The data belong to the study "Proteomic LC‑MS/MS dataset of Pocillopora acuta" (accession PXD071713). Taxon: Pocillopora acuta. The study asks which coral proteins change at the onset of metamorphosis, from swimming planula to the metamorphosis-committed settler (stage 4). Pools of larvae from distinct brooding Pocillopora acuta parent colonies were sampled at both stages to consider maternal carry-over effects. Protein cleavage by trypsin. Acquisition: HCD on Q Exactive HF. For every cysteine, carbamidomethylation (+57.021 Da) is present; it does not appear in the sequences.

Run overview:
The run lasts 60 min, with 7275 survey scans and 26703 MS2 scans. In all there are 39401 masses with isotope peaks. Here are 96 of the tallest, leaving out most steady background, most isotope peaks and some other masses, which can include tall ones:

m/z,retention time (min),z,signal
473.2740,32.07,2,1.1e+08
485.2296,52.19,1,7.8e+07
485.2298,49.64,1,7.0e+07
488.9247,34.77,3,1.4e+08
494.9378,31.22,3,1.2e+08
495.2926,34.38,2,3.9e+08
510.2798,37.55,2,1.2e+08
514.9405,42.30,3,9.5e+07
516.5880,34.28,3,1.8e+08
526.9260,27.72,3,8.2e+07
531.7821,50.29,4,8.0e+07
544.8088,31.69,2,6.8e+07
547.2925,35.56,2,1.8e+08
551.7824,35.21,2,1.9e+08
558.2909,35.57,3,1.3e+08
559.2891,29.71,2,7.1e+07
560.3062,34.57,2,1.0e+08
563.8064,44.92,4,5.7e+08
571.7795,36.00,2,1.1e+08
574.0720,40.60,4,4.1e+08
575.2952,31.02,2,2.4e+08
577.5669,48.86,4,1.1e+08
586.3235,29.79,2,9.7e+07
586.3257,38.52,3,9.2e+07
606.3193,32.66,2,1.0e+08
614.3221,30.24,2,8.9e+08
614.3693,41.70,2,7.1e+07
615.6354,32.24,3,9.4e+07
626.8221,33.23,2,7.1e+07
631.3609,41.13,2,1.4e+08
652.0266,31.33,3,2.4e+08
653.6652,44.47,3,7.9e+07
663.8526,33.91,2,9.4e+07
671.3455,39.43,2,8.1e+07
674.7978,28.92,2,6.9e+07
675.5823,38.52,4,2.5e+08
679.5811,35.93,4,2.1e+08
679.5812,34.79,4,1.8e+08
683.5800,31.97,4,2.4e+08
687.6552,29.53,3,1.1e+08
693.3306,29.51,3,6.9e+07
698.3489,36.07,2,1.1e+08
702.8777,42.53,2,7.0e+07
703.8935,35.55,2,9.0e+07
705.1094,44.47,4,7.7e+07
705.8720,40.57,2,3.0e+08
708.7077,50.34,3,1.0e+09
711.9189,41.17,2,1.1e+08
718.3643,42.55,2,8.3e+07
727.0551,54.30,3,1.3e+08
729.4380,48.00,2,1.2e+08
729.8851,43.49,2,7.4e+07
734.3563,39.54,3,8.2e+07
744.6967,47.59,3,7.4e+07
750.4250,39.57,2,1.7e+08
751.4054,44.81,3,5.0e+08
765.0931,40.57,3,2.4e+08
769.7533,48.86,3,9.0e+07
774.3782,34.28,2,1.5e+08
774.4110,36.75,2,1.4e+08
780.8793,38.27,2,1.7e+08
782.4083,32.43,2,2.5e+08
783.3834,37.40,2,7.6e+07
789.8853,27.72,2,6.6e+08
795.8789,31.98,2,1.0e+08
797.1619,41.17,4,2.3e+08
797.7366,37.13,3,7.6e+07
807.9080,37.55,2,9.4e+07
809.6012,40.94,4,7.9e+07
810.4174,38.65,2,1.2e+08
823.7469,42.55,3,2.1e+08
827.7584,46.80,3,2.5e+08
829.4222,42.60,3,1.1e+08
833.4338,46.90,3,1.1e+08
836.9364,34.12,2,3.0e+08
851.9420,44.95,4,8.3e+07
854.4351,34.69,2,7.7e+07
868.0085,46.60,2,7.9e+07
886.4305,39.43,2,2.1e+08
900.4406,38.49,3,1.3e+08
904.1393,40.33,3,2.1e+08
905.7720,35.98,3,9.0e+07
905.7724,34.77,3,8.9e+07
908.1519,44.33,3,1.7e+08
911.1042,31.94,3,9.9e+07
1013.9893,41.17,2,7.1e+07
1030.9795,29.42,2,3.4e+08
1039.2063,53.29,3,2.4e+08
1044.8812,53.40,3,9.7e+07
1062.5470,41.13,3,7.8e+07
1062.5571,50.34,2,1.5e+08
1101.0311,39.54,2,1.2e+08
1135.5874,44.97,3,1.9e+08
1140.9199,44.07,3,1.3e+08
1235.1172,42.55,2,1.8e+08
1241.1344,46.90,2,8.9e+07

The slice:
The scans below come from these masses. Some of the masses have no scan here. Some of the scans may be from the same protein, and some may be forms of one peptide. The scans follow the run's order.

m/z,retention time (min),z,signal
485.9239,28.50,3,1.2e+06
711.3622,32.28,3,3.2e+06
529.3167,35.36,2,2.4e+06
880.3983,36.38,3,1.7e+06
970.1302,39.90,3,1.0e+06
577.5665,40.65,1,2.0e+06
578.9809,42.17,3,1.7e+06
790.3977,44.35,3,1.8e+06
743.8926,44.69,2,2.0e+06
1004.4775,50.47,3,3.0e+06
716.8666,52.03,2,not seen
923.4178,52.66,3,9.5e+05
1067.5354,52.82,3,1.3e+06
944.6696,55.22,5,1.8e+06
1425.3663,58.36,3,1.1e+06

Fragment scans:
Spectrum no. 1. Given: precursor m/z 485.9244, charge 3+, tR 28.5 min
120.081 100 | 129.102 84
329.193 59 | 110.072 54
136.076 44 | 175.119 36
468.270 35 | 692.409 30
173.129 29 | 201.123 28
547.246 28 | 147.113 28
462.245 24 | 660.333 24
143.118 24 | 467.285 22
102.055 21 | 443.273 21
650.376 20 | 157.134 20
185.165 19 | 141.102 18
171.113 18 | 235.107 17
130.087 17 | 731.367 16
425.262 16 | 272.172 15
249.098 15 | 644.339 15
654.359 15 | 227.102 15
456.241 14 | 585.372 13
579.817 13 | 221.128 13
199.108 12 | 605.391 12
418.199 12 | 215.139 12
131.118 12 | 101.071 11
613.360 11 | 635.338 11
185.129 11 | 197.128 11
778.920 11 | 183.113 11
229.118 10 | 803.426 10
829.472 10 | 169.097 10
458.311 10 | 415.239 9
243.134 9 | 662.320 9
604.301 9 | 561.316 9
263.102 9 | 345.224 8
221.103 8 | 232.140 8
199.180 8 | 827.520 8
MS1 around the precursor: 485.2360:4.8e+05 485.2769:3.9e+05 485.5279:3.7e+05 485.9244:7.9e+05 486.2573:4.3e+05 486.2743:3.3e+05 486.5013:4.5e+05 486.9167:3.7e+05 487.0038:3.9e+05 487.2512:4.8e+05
Leading candidate: APEVETHSFLIGR
Confidence: 99%
Protein: FERM domain-containing protein (PMEA_00003672, A0AAU9WAT4, Pocillopora meandrina)
Labelled peaks:
  102.055 imm E
  110.072 imm H
  120.081 imm F
  141.102 a2+
  169.097 b2+
  175.119 y1+
  232.140 y2+
  345.224 y3+
  415.239 y7++
  458.311 y4+
  462.245 y12+++
  579.817 y10++
  635.338 y11-H2O++
  644.339 y11++
  692.409 y6+
  829.472 y7+

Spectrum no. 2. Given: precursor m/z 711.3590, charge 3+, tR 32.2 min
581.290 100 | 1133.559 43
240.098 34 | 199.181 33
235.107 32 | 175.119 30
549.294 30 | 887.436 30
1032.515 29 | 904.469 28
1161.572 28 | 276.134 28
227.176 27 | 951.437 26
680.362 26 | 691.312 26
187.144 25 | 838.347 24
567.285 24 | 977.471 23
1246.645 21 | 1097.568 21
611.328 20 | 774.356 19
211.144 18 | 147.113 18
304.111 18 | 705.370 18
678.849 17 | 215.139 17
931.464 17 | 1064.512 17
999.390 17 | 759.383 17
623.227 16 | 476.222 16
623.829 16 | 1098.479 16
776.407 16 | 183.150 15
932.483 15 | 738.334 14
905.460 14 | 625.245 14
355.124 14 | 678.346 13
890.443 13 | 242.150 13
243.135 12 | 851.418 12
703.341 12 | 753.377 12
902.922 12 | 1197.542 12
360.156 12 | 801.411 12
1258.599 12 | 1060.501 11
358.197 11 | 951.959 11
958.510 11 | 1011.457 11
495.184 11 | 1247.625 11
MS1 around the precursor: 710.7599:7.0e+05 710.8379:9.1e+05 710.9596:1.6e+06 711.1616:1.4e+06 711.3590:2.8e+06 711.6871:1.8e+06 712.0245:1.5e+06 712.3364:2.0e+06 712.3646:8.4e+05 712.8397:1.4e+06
Leading candidate: EQDGTEILIGVSHDGVATYK
Confidence: 90%
Protein: FERM domain-containing protein (PMEA_00003672, A0AAU9WAT4, Pocillopora meandrina)
Labelled peaks:
  147.113 y1+
  240.098 b2-H2O+
  355.124 b3-H2O+
  567.285 y11++
  623.829 y12++
  680.362 y13++
  753.377 y7+
  890.443 y8+
  977.471 y9+
  1133.559 y11+
  1246.645 y12+

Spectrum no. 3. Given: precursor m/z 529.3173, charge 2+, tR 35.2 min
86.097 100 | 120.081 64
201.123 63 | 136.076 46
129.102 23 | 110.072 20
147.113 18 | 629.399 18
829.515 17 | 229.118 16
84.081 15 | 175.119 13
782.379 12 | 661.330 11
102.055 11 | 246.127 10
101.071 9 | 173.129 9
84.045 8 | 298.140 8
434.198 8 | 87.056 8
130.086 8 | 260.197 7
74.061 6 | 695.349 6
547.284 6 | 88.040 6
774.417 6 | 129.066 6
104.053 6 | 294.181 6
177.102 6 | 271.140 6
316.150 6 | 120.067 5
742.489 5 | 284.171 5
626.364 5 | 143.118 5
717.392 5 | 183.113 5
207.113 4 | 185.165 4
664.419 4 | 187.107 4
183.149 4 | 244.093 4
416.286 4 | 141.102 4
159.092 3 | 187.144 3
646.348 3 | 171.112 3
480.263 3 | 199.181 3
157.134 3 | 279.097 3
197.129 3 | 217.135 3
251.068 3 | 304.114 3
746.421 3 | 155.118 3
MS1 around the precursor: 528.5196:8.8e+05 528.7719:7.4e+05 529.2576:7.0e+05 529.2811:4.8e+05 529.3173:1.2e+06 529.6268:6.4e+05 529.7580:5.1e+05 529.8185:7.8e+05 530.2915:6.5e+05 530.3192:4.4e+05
Leading candidate: DLSIVNGVIK
Confidence: 99%
Protein: Uncharacterized protein (pdam_00013944, A0A3M6U8I5, Pocillopora damicornis)
Labelled peaks:
  84.081 imm K-NH3
  86.097 imm L/I
  87.056 imm N
  88.040 a1+
  129.102 y1-H2O+
  130.086 y1-NH3+
  147.113 y1+
  201.123 a2+
  229.118 b2+
  260.197 y2+
  271.140 VNG internal
  298.140 b3-H2O+
  316.150 b3+
  416.286 y4+
  629.399 y6+
  742.489 y7+
  829.515 y8+
Likely co-fragmented peptide: IRDQLPFAVIGSDR, charge 3, m/z 529.63; its peaks: y1+ 175.119, y4+ 434.198, y5+ 547.284, b5+ 626.364, y6+ 646.348, y7+ 717.392

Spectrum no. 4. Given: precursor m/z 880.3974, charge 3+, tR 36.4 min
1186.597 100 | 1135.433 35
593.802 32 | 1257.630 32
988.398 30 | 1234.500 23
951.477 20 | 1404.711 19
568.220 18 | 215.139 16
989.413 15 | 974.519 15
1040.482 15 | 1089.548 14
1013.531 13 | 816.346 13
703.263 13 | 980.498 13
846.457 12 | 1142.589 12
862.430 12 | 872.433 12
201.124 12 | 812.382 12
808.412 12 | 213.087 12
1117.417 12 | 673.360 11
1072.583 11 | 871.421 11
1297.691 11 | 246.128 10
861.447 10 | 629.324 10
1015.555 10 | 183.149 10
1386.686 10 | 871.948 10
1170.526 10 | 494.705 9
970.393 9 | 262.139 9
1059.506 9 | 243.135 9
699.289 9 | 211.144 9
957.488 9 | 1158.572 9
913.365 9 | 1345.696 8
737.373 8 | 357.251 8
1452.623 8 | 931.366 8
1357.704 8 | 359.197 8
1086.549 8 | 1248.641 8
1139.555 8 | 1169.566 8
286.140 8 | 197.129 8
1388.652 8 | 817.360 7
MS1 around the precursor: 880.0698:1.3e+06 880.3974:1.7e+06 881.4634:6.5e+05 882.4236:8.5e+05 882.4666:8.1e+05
Leading candidate: EHGTDYLDGM(+15.99)VFAPDQTQELLDK at M+1
Confidence: 90%
Protein: FERM domain-containing protein (PMEA_00003672, A0AAU9WAT4, Pocillopora meandrina)
Labelled peaks:
  213.087 PD internal
  215.139 EL-CO internal
  243.135 EL internal
  262.139 y2+
  286.140 LDG internal
  494.705 b9++
  568.220 b10++
  593.802 y10++
  629.324 y11++
  703.263 b6+
  816.346 b7+
  846.457 y7+
  913.365 b8-H2O+
  931.366 b8+
  957.488 y8-NH3+
  970.393 b9-H2O+
  974.519 y8+
  988.398 b9+
  1089.548 y9+
  1117.417 b10-H2O+
  1135.433 b10+
  1169.566 y10-NH3+
  1186.597 y10+
  1234.500 b11+
  1257.630 y11+
  1386.686 y12-H2O+
  1404.711 y12+
  1452.623 b13+

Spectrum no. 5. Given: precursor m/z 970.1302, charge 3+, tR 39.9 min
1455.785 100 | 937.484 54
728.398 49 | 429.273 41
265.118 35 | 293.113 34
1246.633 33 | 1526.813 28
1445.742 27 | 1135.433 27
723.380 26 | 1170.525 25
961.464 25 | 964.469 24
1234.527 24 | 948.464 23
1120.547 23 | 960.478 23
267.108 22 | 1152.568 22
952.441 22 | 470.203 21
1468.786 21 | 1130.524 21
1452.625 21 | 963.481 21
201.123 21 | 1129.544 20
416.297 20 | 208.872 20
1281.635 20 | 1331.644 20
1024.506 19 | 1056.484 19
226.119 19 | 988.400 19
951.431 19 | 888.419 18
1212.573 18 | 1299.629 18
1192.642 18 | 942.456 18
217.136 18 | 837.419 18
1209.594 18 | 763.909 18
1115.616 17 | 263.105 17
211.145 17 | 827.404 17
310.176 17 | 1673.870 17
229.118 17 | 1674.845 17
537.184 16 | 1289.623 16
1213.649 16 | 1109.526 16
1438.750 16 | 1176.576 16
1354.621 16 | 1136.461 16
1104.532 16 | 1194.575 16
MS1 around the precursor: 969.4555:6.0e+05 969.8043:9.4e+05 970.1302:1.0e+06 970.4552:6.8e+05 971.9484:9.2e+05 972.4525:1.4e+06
Leading candidate: EHGTDYLDGM(+15.99)VFAPDQTQELLDKIR at M+1
Confidence: 80%
Protein: FERM domain-containing protein (PMEA_00003672, A0AAU9WAT4, Pocillopora meandrina), if the peptide is right
Labelled peaks:
  267.108 b2+
  416.297 y3+
  728.398 y12++
  763.909 y13++
  948.464 precursor-CH4SO+++
  988.400 b9+
  1135.433 b10+
  1438.750 y12-NH3+
  1452.625 b13+
  1455.785 y12+
  1526.813 y13+
  1673.870 y14+

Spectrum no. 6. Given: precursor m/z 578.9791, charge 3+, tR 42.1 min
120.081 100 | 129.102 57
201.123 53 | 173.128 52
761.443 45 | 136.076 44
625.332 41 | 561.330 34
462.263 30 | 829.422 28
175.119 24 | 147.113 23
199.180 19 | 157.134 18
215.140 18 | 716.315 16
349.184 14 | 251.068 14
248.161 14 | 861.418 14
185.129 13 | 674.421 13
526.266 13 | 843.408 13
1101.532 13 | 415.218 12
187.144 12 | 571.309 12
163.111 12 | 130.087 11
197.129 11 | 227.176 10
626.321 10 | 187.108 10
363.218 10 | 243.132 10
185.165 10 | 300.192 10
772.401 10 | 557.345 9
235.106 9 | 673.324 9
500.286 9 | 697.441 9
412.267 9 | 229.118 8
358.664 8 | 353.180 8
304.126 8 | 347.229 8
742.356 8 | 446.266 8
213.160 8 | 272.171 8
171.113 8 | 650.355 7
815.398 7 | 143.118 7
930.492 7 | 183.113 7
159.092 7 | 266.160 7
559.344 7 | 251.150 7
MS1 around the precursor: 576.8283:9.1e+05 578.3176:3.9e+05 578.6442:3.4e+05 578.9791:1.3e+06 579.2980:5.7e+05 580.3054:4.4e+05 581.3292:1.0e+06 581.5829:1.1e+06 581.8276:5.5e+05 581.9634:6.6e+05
Leading candidate: KYSFFSTLSIVDVTK
Confidence: 90%
Protein: Ig-like domain-containing protein (pdam_00001083, A0A3M6V229, Pocillopora damicornis)
Labelled peaks:
  120.081 imm F
  129.102 y1-H2O+
  130.087 y1-NH3+
  136.076 imm Y
  147.113 y1+
  248.161 y2+
  347.229 y3+
  415.218 SIVD internal
  462.263 y4+
  526.266 b4+
  561.330 y5+
  673.324 b5+
  674.421 y6+
  742.356 b6-H2O+
  761.443 y7+
  843.408 b7-H2O+
  861.418 b7+
Likely co-fragmented peptide: SLVFSVSGQGFYLSSR, charge 3, m/z 578.63; its peaks: y1+ 175.119, b2+ 201.123, b3+ 300.192, y3+ 349.184, y5+ 625.332, y6+ 772.401, y7+ 829.422, y10+ 1101.532

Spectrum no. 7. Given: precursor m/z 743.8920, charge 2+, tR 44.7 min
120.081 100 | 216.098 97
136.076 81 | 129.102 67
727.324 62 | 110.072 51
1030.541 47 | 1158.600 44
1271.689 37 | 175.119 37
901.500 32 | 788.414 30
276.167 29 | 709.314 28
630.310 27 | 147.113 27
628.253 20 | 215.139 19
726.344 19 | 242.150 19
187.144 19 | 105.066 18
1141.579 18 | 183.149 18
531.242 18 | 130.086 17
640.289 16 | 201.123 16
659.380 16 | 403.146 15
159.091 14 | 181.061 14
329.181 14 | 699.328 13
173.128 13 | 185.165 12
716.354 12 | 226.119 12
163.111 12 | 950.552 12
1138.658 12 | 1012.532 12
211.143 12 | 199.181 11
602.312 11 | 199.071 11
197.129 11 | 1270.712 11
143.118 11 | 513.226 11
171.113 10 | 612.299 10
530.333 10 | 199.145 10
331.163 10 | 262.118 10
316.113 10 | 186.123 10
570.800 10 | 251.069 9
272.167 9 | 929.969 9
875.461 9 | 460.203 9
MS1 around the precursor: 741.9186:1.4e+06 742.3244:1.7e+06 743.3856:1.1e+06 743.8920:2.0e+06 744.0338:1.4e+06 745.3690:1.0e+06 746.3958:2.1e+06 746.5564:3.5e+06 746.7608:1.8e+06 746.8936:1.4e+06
Leading candidate: SQIQELEELLER
Confidence: 99%
Protein: Uncharacterized protein (pdam_00001346, A0A3M6TKX7, Pocillopora damicornis)
Labelled peaks:
  175.119 y1+
  199.071 b2-NH3+
  216.098 b2+
  329.181 b3+
  530.333 y4+
  570.800 y9-H2O++
  788.414 y6+
  901.500 y7+
  1012.532 y8-H2O+
  1030.541 y8+
  1141.579 y9-NH3+
  1158.600 y9+
  1271.689 y10+

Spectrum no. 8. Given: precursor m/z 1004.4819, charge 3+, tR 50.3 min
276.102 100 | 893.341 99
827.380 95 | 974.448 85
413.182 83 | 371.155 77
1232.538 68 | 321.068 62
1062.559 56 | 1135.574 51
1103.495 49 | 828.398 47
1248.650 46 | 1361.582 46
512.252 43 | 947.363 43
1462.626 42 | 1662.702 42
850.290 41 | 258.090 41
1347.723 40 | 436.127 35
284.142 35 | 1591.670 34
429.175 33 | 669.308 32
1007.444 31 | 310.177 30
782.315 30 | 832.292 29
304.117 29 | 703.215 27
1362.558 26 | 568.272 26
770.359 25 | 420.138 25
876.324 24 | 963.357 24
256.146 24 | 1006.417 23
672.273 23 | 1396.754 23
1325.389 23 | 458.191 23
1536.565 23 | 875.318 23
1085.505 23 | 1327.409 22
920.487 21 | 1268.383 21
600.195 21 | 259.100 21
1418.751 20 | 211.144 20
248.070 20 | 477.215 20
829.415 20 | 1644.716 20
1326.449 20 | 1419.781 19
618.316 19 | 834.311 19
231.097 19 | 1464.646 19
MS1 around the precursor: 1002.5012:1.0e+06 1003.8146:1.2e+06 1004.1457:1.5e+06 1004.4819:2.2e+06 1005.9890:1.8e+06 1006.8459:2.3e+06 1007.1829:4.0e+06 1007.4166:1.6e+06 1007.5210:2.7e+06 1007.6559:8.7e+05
Leading candidate: LKTAYDDLTNLVAETEEEFGTTEEYK at M+2
Confidence: 99%
Protein: Tubulin-specific chaperone A (pdam_00004743, A0A3M6UEM3, Pocillopora damicornis)
Labelled peaks:
  310.177 y2+
  669.308 y5+
  770.359 y6+
  827.380 y7+
  920.487 b8+
  974.448 y8+
  1103.495 y9+
  1135.574 b10+
  1232.538 y10+
  1248.650 b11+
  1347.723 b12+
  1361.582 y11+
  1418.751 b13+
  1462.626 y12+
  1591.670 y13+
  1644.716 y14-H2O+
  1662.702 y14+

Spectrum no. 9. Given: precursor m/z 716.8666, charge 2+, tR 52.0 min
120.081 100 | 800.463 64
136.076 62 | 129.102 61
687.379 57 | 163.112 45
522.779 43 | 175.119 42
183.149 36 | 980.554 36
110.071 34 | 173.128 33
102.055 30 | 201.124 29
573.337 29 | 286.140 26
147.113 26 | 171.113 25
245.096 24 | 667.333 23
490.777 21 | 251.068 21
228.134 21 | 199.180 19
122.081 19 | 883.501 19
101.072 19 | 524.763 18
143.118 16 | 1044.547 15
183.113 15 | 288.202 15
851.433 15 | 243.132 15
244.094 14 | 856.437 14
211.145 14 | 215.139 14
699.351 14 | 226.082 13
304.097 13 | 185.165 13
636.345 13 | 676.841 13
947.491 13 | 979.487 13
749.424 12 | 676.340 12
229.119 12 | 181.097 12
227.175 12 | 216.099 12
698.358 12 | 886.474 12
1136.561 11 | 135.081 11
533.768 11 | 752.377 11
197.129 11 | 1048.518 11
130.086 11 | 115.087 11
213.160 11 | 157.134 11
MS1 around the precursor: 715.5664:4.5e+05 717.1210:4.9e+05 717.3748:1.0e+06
Leading candidate: unassigned

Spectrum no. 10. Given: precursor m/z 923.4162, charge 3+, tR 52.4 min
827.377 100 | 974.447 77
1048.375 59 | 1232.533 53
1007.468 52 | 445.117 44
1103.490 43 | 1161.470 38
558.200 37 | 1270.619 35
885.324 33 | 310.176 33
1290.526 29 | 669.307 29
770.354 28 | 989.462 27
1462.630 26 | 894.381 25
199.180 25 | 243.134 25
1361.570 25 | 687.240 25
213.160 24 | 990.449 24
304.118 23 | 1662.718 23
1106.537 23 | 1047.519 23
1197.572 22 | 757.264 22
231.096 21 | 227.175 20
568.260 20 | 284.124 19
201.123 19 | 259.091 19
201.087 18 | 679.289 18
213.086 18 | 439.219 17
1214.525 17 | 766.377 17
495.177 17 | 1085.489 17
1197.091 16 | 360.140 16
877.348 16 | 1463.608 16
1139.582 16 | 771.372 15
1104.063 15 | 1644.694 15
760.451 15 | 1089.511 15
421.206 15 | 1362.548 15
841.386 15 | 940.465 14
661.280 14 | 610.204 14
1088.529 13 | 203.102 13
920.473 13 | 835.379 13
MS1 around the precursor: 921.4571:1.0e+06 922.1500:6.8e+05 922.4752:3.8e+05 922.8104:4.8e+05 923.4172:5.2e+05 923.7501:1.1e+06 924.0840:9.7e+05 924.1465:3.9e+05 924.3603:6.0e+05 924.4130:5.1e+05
Leading candidate: TAYDDLTNLVAETEEEFGTTEEYK
Confidence: 99%
Protein: Tubulin-specific chaperone A (pdam_00004743, A0A3M6UEM3, Pocillopora damicornis)
Labelled peaks:
  201.087 AE internal
  203.102 TT internal
  213.086 ET-H2O internal
  213.160 LV internal
  231.096 ET internal
  259.091 EE internal
  310.176 y2+
  360.140 ETE internal
  421.206 y3-H2O+
  439.219 y3+
  568.260 y4+
  661.280 b6-H2O+
  669.307 y5+
  679.289 b6+
  770.354 y6+
  827.377 y7+
  894.381 b8+
  974.447 y8+
  989.462 b9-H2O+
  990.449 b9-NH3+
  1007.468 b9+
  1085.489 y9-H2O+
  1088.529 b10-H2O+
  1089.511 b10-NH3+
  1103.490 y9+
  1106.537 b10+
  1214.525 y10-H2O+
  1232.533 y10+
  1361.570 y11+
  1462.630 y12+
  1644.694 y14-H2O+
  1662.718 y14+

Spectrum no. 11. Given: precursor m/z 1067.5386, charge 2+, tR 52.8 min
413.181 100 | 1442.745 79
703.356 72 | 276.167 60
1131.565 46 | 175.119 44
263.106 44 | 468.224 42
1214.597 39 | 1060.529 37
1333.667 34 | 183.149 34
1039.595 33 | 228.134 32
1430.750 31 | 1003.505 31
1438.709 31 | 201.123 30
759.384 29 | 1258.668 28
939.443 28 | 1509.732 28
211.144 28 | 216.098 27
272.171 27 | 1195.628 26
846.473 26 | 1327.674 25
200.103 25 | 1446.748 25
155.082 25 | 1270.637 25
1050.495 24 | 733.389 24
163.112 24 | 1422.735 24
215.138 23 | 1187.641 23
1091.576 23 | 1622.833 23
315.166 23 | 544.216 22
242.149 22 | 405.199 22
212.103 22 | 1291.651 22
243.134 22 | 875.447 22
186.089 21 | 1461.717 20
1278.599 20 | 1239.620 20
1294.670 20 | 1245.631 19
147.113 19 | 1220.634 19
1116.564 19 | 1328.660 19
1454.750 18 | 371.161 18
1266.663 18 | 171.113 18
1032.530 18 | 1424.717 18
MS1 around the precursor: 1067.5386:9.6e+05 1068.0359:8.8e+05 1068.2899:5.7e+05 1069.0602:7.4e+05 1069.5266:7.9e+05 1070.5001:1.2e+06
Leading candidate: unassigned

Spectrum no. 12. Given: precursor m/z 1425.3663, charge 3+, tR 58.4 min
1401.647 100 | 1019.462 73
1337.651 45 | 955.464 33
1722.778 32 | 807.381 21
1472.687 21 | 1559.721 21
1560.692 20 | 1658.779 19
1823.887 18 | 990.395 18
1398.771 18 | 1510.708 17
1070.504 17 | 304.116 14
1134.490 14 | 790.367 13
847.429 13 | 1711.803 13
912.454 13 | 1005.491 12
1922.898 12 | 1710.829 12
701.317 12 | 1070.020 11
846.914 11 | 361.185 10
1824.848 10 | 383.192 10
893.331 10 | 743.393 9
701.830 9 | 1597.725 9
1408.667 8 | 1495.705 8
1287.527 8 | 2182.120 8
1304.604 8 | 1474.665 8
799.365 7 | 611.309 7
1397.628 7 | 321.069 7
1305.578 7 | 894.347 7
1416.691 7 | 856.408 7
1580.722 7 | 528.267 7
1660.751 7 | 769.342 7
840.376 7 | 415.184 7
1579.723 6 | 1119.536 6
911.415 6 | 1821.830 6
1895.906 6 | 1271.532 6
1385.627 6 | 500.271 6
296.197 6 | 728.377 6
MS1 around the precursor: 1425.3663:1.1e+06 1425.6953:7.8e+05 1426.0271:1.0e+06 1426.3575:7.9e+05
Leading candidate: VLYDYDAADKNELSLLADEVITVYSAPGLDPDWM(+15.99)IGER at M+1
Confidence: 95%
Protein: Uncharacterized protein (pdam_00022817, A0A3M6U0L4, Pocillopora damicornis)
Labelled peaks:
  361.185 y3+
  383.192 PGLD internal
  415.184 ADEV internal
  701.317 y12++
  769.342 b6+
  790.367 y6-NH3+
  799.365 b14++
  807.381 y6+
  840.376 b7+
  846.914 b15-H2O++
  911.415 b8+
  912.454 b16++
  955.464 y8-CH4SO+
  1005.491 b18++
  1019.462 y8+
  1070.020 b19++
  1119.536 b20++
  1134.490 y9+
  1304.604 y11+
  1337.651 y12-CH4SO+
  1397.628 b12+
  1401.647 y12+
  1472.687 y13+
  1510.708 b13+
  1559.721 y14+
  1579.723 b14-H2O+
  1580.722 b14-NH3+
  1597.725 b14+
  1658.779 y15-CH4SO+
  1710.829 b15+
  1722.778 y15+
  1821.830 y16+
  1823.887 b16+
  1922.898 y17+

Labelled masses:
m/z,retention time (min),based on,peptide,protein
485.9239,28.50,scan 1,APEVETHSFLIGR,FERM domain-containing protein (A0AAU9WAT4)
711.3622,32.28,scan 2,EQDGTEILIGVSHDGVATYK,FERM domain-containing protein (A0AAU9WAT4)
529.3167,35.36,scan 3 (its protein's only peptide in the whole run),DLSIVNGVIK,Uncharacterized protein (A0A3M6U8I5) (rests on one peptide)
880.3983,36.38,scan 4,EHGTDYLDGM(+15.99)VFAPDQTQELLDK at M+1,FERM domain-containing protein (A0AAU9WAT4)
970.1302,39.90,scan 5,EHGTDYLDGM(+15.99)VFAPDQTQELLDKIR at M+1 (uncertain),"FERM domain-containing protein (A0AAU9WAT4), if the peptide is right"
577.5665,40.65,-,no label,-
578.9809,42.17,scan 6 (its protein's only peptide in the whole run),KYSFFSTLSIVDVTK,Ig-like domain-containing protein (A0A3M6V229) (rests on one peptide)
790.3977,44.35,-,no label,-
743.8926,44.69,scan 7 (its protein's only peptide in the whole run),SQIQELEELLER,Uncharacterized protein (A0A3M6TKX7) (rests on one peptide)
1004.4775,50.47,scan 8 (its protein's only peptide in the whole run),LKTAYDDLTNLVAETEEEFGTTEEYK at M+2,Tubulin-specific chaperone A (A0A3M6UEM3) (rests on one peptide)
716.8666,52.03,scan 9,no label,-
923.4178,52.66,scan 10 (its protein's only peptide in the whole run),TAYDDLTNLVAETEEEFGTTEEYK,Tubulin-specific chaperone A (A0A3M6UEM3) (rests on one peptide)
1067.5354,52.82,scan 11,no label,-
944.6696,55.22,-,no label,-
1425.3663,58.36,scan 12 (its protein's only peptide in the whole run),VLYDYDAADKNELSLLADEVITVYSAPGLDPDWM(+15.99)IGER at M+1,Uncharacterized protein (A0A3M6U0L4) (rests on one peptide)

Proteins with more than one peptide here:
- Scans 1, 2 and 4: 3 peptides of FERM domain-containing protein (PMEA_00003672, A0AAU9WAT4, Pocillopora meandrina). These scans cover residues 164-186, 226-245 and 761-773 of its 974 residues. Scan 5 may belong here too.
- Scans 8 and 10: 2 peptides of Tubulin-specific chaperone A (pdam_00004743, A0A3M6UEM3, Pocillopora damicornis). These scans cover residues 73-98 of its 111 residues.